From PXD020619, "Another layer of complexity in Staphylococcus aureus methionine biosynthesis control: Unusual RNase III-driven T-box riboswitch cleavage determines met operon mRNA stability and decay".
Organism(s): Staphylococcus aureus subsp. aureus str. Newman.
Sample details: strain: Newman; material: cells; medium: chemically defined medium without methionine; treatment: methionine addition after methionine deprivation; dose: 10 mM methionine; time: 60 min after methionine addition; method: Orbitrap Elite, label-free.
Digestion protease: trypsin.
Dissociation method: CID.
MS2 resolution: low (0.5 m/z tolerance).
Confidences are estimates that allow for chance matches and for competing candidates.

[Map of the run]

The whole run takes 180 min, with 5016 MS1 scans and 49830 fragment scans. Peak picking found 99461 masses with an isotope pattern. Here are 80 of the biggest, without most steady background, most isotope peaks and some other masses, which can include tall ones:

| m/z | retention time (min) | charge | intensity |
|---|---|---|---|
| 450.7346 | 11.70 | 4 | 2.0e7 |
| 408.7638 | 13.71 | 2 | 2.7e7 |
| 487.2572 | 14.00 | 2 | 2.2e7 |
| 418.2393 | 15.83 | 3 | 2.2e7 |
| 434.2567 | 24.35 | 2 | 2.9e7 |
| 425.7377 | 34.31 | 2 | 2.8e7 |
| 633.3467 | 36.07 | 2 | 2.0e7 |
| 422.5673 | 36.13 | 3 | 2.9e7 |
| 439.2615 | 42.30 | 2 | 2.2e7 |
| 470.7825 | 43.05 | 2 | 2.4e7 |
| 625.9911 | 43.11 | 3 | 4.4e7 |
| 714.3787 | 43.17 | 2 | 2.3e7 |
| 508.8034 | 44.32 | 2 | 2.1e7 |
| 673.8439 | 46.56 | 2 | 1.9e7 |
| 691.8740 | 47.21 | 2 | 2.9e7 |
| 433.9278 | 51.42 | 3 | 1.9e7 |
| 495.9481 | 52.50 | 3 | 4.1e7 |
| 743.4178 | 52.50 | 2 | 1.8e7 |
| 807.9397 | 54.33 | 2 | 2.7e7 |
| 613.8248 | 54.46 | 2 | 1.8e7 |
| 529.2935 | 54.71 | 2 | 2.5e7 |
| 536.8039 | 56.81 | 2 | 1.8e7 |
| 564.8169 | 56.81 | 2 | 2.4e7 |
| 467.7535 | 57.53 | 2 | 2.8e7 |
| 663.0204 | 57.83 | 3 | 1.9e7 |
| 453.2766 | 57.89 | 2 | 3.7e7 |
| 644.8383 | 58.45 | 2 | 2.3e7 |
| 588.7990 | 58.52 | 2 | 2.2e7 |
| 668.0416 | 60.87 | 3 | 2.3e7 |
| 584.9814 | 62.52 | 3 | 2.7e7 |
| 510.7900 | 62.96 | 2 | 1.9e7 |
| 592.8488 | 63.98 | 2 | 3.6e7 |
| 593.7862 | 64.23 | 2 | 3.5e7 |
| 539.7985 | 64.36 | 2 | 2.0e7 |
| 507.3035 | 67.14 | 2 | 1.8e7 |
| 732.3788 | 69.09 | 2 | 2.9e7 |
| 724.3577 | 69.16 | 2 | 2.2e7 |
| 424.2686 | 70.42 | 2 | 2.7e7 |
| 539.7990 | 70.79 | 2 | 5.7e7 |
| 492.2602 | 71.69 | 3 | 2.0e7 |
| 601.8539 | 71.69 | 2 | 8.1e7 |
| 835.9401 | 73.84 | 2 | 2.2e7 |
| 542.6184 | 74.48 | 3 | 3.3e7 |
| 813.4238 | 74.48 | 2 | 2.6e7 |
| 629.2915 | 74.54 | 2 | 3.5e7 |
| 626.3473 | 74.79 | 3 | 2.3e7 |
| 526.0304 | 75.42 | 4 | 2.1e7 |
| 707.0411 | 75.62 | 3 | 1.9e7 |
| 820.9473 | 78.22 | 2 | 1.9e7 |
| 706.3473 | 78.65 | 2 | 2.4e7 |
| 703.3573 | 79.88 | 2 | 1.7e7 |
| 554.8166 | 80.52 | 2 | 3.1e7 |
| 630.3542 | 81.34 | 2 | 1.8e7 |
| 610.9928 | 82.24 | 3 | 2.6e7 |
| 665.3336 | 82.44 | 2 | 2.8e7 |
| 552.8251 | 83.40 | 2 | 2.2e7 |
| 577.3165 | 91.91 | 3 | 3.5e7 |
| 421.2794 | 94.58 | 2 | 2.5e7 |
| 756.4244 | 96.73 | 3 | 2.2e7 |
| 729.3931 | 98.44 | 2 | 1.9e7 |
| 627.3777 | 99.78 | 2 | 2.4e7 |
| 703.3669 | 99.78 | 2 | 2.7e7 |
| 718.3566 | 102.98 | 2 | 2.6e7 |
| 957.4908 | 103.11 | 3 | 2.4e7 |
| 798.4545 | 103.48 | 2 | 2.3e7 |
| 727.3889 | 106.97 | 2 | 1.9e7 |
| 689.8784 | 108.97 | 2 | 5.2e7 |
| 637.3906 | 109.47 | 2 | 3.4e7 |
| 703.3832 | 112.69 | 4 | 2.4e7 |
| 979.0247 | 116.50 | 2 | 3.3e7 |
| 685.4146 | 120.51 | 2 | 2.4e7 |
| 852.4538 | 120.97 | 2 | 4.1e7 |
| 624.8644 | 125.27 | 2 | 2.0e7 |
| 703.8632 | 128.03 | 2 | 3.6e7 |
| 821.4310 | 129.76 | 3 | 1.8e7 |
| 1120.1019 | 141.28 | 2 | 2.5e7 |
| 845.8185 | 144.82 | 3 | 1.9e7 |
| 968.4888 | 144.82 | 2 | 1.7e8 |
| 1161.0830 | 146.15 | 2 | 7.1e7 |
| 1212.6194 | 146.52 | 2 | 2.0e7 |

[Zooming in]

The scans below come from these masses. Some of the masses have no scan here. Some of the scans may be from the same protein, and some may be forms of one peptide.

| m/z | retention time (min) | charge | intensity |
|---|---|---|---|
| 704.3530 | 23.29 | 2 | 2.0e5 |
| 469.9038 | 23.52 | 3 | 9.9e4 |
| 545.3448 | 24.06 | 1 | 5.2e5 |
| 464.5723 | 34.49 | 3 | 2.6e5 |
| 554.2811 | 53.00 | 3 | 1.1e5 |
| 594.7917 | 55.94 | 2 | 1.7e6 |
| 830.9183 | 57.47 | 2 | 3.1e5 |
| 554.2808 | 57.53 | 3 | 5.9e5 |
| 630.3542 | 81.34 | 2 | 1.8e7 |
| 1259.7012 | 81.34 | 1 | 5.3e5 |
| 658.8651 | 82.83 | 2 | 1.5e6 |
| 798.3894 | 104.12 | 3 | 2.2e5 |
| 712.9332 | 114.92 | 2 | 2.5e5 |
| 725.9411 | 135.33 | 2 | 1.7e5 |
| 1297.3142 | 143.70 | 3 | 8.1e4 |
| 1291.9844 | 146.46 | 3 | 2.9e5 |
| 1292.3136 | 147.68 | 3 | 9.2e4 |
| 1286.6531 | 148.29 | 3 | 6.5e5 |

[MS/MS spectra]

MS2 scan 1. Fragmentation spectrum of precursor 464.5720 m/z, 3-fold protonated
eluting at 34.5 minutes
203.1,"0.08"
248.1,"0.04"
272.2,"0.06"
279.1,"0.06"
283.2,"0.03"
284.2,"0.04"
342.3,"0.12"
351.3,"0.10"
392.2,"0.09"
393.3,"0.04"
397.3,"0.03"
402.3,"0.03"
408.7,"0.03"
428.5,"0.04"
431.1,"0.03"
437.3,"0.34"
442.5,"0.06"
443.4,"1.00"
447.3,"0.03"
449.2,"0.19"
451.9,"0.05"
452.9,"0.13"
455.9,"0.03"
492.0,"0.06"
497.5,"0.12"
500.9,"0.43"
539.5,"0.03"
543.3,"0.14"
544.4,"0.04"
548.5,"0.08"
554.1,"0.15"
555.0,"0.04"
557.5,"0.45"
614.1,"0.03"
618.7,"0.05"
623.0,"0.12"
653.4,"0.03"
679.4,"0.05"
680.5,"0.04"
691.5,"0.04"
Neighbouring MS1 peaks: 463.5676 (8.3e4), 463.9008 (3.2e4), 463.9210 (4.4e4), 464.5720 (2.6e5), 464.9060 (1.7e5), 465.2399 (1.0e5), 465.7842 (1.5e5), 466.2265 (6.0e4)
Peak labels: y5 543.3, y7²⁺ +GT 351.3, y10²⁺ +ALD 500.9, y11²⁺ +I 557.5, y12²⁺ +M 623.0, b2 +M[Oxidation]M 279.1, b3 +I 392.2, b6 +ALD 691.5, y7-H2O²⁺ 342.3, y5 M+1 544.4
Peptide matches:
#1 M[Oxidation]MIALDGTPNKGK | moderate
#2 MM[Oxidation]IALDGTPNKGK | very low
Protein: Enolase (eno, A6QF85)

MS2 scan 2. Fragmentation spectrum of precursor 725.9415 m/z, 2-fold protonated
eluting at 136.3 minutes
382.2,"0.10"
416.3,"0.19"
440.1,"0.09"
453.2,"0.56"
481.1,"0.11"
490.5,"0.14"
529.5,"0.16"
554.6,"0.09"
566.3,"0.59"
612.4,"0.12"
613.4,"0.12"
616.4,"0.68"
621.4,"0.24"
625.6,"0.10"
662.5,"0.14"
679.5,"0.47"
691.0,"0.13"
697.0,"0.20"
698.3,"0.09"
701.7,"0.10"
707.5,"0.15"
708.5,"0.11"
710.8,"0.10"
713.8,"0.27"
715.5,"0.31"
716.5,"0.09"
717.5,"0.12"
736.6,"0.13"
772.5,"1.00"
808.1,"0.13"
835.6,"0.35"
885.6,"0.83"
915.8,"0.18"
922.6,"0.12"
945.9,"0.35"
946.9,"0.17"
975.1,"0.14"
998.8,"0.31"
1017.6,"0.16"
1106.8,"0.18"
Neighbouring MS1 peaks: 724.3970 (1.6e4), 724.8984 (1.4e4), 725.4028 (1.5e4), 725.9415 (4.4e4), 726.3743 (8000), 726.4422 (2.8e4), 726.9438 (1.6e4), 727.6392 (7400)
Peak labels: y4 416.3, y5 +I 529.5, y6 +S 616.4, y7 +V 715.5, y8 +G 772.5, y9 +L 885.6, y10 +I 998.8, b4 382.2, b5 +A 453.2, b6 +I 566.3, b7 +L 679.5, b8 +G 736.6, b9 +V 835.6, b10 +S 922.6, b12 +IA 1106.8, b7-NH3 662.5, b11-H2O 1017.6, y7 M+1 716.5
Peptide matches:
#1 [Delta:H(2)C(2)]-LGANAILGVSIAVAR | high
Protein: Enolase (eno, A6QF85)

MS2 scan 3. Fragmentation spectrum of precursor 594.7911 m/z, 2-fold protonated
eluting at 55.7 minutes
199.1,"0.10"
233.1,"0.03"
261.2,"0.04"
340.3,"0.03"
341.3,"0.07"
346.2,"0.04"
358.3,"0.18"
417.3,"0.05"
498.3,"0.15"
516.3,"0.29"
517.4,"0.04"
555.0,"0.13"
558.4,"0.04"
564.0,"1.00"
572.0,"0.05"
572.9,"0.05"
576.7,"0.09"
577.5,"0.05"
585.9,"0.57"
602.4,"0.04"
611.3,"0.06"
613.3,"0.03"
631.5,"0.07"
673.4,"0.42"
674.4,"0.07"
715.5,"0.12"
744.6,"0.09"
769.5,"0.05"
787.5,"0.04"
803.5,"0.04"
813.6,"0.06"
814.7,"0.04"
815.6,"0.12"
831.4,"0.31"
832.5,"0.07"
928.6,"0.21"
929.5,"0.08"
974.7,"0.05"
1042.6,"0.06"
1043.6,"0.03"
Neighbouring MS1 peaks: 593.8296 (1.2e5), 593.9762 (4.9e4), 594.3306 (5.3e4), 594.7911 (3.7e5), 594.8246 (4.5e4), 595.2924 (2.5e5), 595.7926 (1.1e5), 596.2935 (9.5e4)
Peak labels: none
Peptide matches: unknown

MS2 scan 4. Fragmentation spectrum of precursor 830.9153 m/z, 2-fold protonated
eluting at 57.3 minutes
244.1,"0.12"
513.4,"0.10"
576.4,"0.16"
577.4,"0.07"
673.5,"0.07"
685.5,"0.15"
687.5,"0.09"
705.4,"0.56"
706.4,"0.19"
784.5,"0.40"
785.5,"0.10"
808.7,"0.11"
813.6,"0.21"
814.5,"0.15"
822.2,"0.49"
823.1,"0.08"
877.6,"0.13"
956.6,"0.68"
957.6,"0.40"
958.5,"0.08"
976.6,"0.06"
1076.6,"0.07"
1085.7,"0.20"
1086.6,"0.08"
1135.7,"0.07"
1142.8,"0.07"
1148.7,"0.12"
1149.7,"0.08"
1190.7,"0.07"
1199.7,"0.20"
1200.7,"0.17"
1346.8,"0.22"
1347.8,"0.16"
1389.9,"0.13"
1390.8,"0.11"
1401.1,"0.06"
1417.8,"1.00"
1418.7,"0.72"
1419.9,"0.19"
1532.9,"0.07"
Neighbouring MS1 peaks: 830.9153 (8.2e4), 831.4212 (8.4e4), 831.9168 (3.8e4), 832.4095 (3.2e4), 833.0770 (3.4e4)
Peak labels: y2 +PK 244.1, y6 576.4, y7 +E 705.4, y9 +GD 877.6, y10 +V 976.6, y12 +TA 1148.7, y14 +LE 1390.8, b4 513.4, b6 +TA 685.5, b7 +V 784.5, b9 +GD 956.6, b10 +E 1085.7, b11 +G 1142.8, b12 +G 1199.7, b13 +F 1346.8, b14 +A 1417.8, y7-H2O 687.5, a8 813.6, precursor-H2O²⁺ 822.2, y6 M+1 577.4, y7 M+1 706.4, b7 M+1 785.5, b9 M+1 957.6, b10 M+1 1086.6, y12 M+1 1149.7, b12 M+1 1200.7, b13 M+1 1347.8, b14 M+1 1418.7
Peptide matches:
#1 [Carbamidomethyl]-RGLETAVGDEGGFAPK | low
#2 RGLE[Carbamidomethyl]TAVGDEGGFAPK | very low
Protein: Enolase (eno, A6QF85), if the peptide is right

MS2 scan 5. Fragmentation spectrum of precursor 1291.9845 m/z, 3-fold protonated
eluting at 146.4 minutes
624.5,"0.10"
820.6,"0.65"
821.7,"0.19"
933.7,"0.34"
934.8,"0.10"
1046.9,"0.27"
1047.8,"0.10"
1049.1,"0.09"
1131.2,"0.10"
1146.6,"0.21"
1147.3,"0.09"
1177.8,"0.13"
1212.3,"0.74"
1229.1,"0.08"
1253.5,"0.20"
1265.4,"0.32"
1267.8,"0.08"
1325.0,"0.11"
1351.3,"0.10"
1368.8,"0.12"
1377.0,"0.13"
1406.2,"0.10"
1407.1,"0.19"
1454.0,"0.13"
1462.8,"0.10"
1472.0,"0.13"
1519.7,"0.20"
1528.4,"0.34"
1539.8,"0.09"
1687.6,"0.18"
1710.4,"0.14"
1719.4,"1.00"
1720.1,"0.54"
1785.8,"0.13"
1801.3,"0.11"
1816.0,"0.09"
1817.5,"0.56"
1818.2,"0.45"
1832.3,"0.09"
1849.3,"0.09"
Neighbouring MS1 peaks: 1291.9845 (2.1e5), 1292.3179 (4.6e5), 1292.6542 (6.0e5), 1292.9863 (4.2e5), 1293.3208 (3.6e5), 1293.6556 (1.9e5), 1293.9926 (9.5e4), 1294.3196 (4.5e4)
Peak labels: y6 624.5, y8 +PV 820.6, y9 +L 933.7, y10 +I 1046.9, y11 +M 1177.8, y12 +F 1325.0, y13 +E 1454.0, y32³⁺ 1146.6, b22²⁺ 1147.3, y8 M+1 821.7, y9 M+1 934.8, y10 M+1 1047.8
Peptide matches:
#1 QLPVPMM[Oxidation]NIVNGGSHSDAPIAFQEFMILPVGATTFK | low
#2 QLPVPM[Oxidation]MNIVNGGSHSDAPIAFQEFMILPVGATTFK | low
#3 QLPVPMMNIVNGGSHSDAPIAFQEFM[Oxidation]ILPVGATTFK | very low
Protein: Enolase (eno, A6QF85)

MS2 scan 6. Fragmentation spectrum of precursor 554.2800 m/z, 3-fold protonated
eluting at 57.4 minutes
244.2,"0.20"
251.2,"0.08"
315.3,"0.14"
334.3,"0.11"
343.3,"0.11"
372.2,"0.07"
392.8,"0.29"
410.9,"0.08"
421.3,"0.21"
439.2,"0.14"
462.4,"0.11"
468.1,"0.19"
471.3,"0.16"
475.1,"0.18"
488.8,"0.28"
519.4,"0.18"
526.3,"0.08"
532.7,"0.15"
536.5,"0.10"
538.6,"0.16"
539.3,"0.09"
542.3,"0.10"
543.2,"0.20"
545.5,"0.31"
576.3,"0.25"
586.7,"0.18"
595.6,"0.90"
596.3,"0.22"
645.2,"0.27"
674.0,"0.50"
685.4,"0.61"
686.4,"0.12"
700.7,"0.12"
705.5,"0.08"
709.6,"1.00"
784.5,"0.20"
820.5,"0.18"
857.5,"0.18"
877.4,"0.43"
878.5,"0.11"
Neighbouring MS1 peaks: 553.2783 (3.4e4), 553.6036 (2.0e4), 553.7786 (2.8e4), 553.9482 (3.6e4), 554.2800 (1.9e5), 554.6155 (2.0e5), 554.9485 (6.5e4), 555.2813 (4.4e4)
Peak labels: y2 +PK 244.2, y3 +A 315.3, y4 +F 462.4, y5 +G 519.4, y6 +G 576.3, y7 +E 705.5, y8 +D 820.5, y8²⁺ 410.9, y9 +G 877.4, y9²⁺ 439.2, y10²⁺ +V 488.8, b6 685.4, b6²⁺ 343.3, b7 +V 784.5, b7²⁺ 392.8, b8²⁺ +G 421.3, b10²⁺ +DE 543.2, b13²⁺ +GGF 674.0, b14²⁺ +A 709.6, y5-H2O²⁺ 251.2, b5-H2O 596.3, b6 M+1 686.4, y9 M+1 878.5
Peptide matches:
#1 [Carbamidomethyl]-RGLETAVGDEGGFAPK | low
#2 RGLE[Carbamidomethyl]TAVGDEGGFAPK | very low
Protein: Enolase (eno, A6QF85), if the peptide is right

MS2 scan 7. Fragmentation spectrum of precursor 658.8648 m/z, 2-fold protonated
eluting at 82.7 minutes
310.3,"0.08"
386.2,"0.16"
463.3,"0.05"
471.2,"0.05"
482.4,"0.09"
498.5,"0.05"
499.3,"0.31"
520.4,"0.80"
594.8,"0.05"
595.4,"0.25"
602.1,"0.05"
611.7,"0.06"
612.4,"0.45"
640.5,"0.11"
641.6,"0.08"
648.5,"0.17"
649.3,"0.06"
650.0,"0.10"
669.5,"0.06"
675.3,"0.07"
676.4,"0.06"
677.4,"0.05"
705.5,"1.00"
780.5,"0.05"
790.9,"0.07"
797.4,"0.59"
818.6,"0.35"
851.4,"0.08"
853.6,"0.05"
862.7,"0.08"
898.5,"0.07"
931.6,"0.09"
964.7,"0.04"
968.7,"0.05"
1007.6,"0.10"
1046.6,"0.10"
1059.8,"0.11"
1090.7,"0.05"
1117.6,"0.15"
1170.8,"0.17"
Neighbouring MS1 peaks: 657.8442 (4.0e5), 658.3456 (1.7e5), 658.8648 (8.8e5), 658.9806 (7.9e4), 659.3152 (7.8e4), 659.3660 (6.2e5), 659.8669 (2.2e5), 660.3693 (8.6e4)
Peak labels: y2 +YK 310.3, y4 +PL 520.4, y5 +Q 648.5, y6 +G 705.5, y7 +L 818.6, y8 +L 931.6, y9 +D 1046.6, y10 +A 1117.6, b4 386.2, b5 +L 499.3, b6 +L 612.4, b7 +G 669.5, b8 +Q 797.4, b10 +PL 1007.6, b11 +Y 1170.8, b8-NH3 780.5, a5 471.2, precursor-H2O²⁺ 650.0, y5 M+1 649.3
Peptide matches:
#1 [Carbamidomethyl]-AAADLLGQPLYK | moderate
Protein: Enolase (eno, A6QF85), if the peptide is right

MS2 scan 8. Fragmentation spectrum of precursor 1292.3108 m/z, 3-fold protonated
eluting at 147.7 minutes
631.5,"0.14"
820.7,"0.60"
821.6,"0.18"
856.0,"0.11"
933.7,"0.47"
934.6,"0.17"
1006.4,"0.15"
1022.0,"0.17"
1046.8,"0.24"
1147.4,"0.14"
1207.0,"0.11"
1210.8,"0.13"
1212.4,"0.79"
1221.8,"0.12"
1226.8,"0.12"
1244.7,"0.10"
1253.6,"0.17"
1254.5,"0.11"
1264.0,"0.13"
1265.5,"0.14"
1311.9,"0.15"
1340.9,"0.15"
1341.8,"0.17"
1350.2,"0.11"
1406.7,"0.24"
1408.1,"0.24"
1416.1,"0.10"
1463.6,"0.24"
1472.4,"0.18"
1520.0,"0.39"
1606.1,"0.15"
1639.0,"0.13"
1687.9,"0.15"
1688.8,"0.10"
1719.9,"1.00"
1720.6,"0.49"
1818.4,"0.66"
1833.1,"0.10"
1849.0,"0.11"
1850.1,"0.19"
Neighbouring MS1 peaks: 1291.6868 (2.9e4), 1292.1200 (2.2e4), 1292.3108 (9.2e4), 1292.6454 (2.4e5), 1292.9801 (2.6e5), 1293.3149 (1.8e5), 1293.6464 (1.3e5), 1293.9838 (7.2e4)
Peak labels: y8 820.7, y9 +L 933.7, y10 +I 1046.8, y12 +FM[Oxidation] 1340.9, b18 1850.1, b25²⁺ 1341.8, b11-NH3 1221.8, a11 1210.8, y8 M+1 821.6, y9 M+1 934.6
Peptide matches:
#1 QLPVPMMNIVN[Deamidated]GGSHSDAPIAFQEFM[Oxidation]ILPVGATTFK | very low
#2 QLPVPMM[Oxidation]NIVN[Deamidated]GGSHSDAPIAFQEFMILPVGATTFK | very low
#3 QLPVPM[Oxidation]MNIVN[Deamidated]GGSHSDAPIAFQEFMILPVGATTFK | very low
#4 QLPVPM[Oxidation]MNIVNGGSHSDAPIAFQ[Deamidated]EFMILPVGATTFK | very low
Protein: Enolase (eno, A6QF85), if the peptide is right

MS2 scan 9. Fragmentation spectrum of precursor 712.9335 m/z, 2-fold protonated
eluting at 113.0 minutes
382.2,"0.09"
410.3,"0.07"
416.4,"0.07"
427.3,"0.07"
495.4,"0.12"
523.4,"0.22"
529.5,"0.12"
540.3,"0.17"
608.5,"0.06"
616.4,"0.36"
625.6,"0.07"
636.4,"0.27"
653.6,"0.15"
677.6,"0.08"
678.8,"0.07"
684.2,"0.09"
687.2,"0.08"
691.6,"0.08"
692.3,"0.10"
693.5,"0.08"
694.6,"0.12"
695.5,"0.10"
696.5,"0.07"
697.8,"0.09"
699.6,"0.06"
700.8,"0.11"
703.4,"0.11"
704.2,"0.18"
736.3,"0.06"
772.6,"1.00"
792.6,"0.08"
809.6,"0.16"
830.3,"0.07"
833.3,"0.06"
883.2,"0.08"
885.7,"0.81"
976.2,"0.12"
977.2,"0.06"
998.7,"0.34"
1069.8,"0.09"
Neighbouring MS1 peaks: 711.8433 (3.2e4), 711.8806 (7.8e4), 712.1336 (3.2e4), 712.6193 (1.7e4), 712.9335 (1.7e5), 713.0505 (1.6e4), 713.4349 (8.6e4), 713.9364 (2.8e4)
Compared with scan 2, the neutral mass is about 26.02 Da lighter. The peaks in common include scan 2's y4, y5, y6, y8, y9 and y10. Moved by the same mass: that scan's b5 to 427.3, b6 to 540.3, b7 to 653.6, b9 to 809.6.
Peak labels: y4 416.4, y5 +I 529.5, y6 +S 616.4, y8 +GV 772.6, y9 +L 885.7, y10 +I 998.7, y11 +A 1069.8, b5 427.3, b6 +I 540.3, b7 +L 653.6, b9 +GV 809.6, b5-NH3 410.3, b6-NH3 523.4, b7-NH3 636.4, b9-NH3 792.6, precursor-H2O²⁺ 704.2
Peptide matches:
#1 LGANAILGVSIAVAR | very high
Protein: Enolase (eno, A6QF85)

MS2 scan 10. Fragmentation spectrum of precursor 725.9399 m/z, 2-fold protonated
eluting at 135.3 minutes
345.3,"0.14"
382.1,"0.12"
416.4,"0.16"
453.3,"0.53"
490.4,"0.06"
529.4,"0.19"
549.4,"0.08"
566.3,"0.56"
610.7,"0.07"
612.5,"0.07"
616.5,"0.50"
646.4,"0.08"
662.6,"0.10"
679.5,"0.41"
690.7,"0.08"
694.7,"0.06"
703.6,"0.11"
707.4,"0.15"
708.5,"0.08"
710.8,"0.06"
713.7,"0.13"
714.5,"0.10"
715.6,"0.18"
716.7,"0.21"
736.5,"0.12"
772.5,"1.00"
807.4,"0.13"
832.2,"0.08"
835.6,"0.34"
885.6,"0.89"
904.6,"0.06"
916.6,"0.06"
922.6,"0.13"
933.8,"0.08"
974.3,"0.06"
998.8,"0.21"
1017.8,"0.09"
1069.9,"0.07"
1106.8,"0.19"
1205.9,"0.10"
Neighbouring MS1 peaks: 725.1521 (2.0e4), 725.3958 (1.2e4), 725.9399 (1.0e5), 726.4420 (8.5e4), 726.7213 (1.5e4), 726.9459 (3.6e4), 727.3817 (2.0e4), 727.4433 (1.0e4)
The same precursor as scan 2. Recurring here: that scan's b12, y4, y5, y6, y7, y8, y9 and y10.
Peak labels: y3 +VAR 345.3, y4 +A 416.4, y5 +I 529.4, y6 +S 616.5, y7 +V 715.6, y8 +G 772.5, y9 +L 885.6, y10 +I 998.8, y11 +A 1069.9, b4 382.1, b5 +A 453.3, b6 +I 566.3, b7 +L 679.5, b8 +G 736.5, b9 +V 835.6, b10 +S 922.6, b12 +IA 1106.8, b13 +V 1205.9, b6-NH3 549.4, b10-H2O 904.6, b11-H2O 1017.8
Peptide matches:
#1 [Delta:H(2)C(2)]-LGANAILGVSIAVAR | high
Protein: Enolase (eno, A6QF85)

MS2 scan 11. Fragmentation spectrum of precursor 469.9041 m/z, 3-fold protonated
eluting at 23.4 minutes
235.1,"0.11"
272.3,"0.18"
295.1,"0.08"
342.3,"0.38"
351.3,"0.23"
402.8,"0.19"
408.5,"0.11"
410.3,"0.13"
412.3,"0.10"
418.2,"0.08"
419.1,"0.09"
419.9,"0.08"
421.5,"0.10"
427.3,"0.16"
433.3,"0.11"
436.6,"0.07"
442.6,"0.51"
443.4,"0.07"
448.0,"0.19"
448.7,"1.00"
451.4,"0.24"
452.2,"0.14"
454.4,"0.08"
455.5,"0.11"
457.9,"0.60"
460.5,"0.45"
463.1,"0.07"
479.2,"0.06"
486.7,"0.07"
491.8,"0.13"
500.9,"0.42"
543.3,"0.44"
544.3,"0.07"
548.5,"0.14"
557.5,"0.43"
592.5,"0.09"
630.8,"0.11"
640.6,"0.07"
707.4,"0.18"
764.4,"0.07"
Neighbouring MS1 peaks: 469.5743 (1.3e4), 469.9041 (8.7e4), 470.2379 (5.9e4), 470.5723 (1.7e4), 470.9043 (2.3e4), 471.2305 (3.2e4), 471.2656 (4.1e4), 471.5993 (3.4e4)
Peak labels: y5 543.3, y5²⁺ 272.3, y7²⁺ +GT 351.3, y10²⁺ +ALD 500.9, y11²⁺ +I 557.5, y12²⁺ +M[Oxidation] 630.8, b2 +M[Oxidation]M[Oxidation] 295.1, b4 +IA 479.2, b5 +L 592.5, b6 +D 707.4, b7 +G 764.4, b8²⁺ +T 433.3, y11-H2O²⁺ 548.5, y5 M+1 544.3
Peptide matches:
#1 M[Oxidation]M[Oxidation]IALDGTPNKGK | high
Protein: Enolase (eno, A6QF85)

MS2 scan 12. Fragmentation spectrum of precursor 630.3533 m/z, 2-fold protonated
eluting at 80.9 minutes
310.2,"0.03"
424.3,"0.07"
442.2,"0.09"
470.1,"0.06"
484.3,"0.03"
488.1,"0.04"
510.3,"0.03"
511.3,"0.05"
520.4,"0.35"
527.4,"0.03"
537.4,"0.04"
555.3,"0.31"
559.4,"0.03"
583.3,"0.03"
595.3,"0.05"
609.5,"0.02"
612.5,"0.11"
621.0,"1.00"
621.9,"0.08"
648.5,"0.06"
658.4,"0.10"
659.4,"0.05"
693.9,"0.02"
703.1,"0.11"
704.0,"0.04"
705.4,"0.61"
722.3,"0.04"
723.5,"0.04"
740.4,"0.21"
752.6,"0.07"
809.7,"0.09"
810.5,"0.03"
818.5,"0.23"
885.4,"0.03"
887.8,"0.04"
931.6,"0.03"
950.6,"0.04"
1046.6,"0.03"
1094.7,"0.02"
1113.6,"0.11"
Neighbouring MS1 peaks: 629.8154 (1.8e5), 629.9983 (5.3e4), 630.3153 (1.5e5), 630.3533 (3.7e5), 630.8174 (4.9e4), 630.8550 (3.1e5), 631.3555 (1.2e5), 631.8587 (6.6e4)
Peak labels: y2 +YK 310.2, y4 +PL 520.4, y5 +Q 648.5, y6 +G 705.4, y7 +L 818.5, y8 +L 931.6, y9 +D 1046.6, y10²⁺ +A 559.4, b5 442.2, b6 +L 555.3, b7 +G 612.5, b8 +Q 740.4, b10 +PL 950.6, b11 +Y 1113.6, b5-H2O 424.3, b6-H2O 537.4, b8-H2O 722.3, b8-NH3 723.5, a6 527.4, precursor-H2O²⁺ 621.0
Peptide matches:
#1 AAADLLGQPLYK | very high
Protein: Enolase (eno, A6QF85)

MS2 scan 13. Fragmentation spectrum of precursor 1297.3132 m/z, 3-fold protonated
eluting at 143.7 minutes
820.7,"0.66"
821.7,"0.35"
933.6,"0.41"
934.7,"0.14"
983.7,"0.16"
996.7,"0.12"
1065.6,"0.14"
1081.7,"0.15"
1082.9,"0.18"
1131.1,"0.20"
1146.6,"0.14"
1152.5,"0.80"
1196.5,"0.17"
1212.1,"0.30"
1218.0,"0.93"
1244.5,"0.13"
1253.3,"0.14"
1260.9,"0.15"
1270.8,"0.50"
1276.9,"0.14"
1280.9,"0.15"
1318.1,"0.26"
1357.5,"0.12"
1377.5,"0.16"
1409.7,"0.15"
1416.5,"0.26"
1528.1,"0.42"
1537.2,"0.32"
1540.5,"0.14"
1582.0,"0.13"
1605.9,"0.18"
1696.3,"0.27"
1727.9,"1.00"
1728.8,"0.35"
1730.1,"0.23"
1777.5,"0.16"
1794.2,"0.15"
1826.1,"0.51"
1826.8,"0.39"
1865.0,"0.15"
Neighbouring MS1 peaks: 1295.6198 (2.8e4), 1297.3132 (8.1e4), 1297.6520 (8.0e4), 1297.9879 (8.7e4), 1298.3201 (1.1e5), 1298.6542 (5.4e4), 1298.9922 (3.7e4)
Peak labels: y8 820.7, y9 +L 933.6, y14 1582.0, b21²⁺ 1081.7, b25²⁺ 1357.5, y18-H2O²⁺ 996.7, y8 M+1 821.7, y9 M+1 934.7
Peptide matches:
#1 QLPVPMM[Dioxidation]NIVNGGSHSDAPIAFQEFMILPVGATTFK | very low
#2 QLPVPM[Dioxidation]MNIVNGGSHSDAPIAFQEFMILPVGATTFK | very low
Protein: Enolase (eno, A6QF85), if the peptide is right

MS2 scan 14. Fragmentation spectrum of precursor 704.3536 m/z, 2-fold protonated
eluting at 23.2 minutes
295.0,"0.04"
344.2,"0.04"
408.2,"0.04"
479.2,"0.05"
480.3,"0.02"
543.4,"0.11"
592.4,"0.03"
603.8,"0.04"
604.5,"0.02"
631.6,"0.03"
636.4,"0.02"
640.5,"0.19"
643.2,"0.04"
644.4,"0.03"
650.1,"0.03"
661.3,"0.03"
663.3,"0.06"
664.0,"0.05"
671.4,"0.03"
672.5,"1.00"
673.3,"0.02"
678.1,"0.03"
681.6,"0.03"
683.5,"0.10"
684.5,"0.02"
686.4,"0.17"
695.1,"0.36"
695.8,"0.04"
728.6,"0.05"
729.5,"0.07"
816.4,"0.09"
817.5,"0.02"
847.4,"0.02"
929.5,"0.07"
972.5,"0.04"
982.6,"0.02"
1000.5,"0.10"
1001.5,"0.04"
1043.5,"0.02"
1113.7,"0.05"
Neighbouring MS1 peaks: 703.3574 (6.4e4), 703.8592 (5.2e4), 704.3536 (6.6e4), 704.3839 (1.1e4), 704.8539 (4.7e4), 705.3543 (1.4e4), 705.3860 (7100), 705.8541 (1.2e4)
The same neutral mass as scan 11, in a different charge state and at about the same time. Shared peaks include that scan's b2, b4, b5 and y5.
Peak labels: y5 543.4, y8 +DGT 816.4, y9 +L 929.5, y10 +A 1000.5, y11 +I 1113.7, b2 +M[Oxidation]M[Oxidation] 295.0, b3 +I 408.2, b4 +A 479.2, b5 +L 592.4, y7-H2O 683.5, b8-H2O 847.4, precursor-H2O²⁺ 695.1, b4 M+1 480.3, y7-H2O M+1 684.5, y8 M+1 817.5, y10 M+1 1001.5
Peptide matches:
#1 M[Oxidation]M[Oxidation]IALDGTPNKGK | very high
Protein: Enolase (eno, A6QF85)

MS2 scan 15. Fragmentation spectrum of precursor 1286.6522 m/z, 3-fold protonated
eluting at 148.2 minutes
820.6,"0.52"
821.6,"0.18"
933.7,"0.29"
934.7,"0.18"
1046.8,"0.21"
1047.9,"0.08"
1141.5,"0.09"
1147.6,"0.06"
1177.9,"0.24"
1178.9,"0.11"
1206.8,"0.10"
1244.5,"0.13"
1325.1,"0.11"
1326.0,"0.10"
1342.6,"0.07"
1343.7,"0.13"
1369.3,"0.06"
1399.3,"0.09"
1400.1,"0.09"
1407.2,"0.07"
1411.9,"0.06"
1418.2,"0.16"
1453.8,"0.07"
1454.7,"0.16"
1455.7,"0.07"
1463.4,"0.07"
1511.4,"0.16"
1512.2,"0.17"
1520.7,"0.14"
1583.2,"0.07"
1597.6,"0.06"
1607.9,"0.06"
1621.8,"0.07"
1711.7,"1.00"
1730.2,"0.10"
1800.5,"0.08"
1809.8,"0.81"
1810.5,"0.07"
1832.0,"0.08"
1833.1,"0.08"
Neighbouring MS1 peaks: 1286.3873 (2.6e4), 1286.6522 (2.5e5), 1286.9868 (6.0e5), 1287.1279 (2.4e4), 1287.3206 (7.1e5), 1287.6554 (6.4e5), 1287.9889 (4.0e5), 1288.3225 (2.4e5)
Peak labels: y8 820.6, y9 +L 933.7, y10 +I 1046.8, y11 +M 1177.9, y12 +F 1325.1, y13 +E 1453.8, y27²⁺ 1418.2, b27²⁺ 1463.4, b18-NH3 1832.0, y8 M+1 821.6, y9 M+1 934.7, y10 M+1 1047.9, y11 M+1 1178.9, y12 M+1 1326.0, b18-NH3 M+1 1833.1
Peptide matches:
#1 QLPVPMMNIVNGGSHSDAPIAFQEFMILPVGATTFK | low
Protein: Enolase (eno, A6QF85), if the peptide is right

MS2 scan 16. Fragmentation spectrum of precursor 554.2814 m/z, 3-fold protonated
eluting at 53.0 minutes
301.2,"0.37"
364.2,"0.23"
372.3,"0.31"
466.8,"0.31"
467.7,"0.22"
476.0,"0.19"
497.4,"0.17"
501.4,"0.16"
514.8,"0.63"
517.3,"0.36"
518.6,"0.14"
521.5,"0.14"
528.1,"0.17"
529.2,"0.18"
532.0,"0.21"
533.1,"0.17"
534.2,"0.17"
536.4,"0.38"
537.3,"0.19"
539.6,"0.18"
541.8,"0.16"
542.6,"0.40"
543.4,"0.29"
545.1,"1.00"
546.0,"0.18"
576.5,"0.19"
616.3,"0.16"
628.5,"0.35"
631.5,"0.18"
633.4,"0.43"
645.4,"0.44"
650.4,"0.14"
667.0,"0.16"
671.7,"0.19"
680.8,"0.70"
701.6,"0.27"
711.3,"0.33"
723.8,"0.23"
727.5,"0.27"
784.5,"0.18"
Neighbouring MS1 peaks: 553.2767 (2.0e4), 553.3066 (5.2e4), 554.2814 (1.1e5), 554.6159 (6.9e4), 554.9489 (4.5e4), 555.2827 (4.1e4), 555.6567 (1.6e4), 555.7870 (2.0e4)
Peak labels: none
Peptide matches: no peptide assigned

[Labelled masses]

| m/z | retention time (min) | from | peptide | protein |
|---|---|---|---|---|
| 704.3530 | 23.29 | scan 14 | M[Oxidation]M[Oxidation]IALDGTPNKGK | eno |
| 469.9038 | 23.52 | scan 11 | M[Oxidation]M[Oxidation]IALDGTPNKGK | eno |
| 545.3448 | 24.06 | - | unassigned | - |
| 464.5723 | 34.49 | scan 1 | M[Oxidation]MIALDGTPNKGK (site uncertain) | eno |
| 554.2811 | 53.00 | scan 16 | unassigned | - |
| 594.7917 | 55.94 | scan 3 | unassigned | - |
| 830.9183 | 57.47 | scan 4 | [Carbamidomethyl]-RGLETAVGDEGGFAPK (uncertain) | eno, if the peptide is right |
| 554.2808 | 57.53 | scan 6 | [Carbamidomethyl]-RGLETAVGDEGGFAPK (uncertain) | eno, if the peptide is right |
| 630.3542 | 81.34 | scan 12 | AAADLLGQPLYK | eno |
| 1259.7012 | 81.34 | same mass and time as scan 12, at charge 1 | AAADLLGQPLYK | eno |
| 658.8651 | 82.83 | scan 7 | [Carbamidomethyl]-AAADLLGQPLYK (uncertain) | eno, if the peptide is right |
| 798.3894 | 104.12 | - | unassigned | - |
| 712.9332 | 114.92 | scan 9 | LGANAILGVSIAVAR | eno |
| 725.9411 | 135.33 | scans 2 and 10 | [Delta:H(2)C(2)]-LGANAILGVSIAVAR | eno |
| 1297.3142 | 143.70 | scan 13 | QLPVPMM[Dioxidation]NIVNGGSHSDAPIAFQEFMILPVGATTFK (only a guess) | eno, if the peptide is right |
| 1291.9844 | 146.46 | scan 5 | QLPVPMM[Oxidation]NIVNGGSHSDAPIAFQEFMILPVGATTFK (site uncertain) | eno |
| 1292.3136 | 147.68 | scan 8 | QLPVPMMNIVN[Deamidated]GGSHSDAPIAFQEFM[Oxidation]ILPVGATTFK (only a guess) | eno, if the peptide is right |
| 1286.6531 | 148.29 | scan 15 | QLPVPMMNIVNGGSHSDAPIAFQEFMILPVGATTFK (uncertain) | eno, if the peptide is right |

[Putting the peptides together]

- Scans 1, 2, 5, 9, 10, 11, 12 and 14: 4 peptides of Enolase (eno, A6QF85). These scans cover residues 95-134 and 143-178 of its 434 residues. Scans 4, 6, 7, 8, 13 and 15 may belong here too.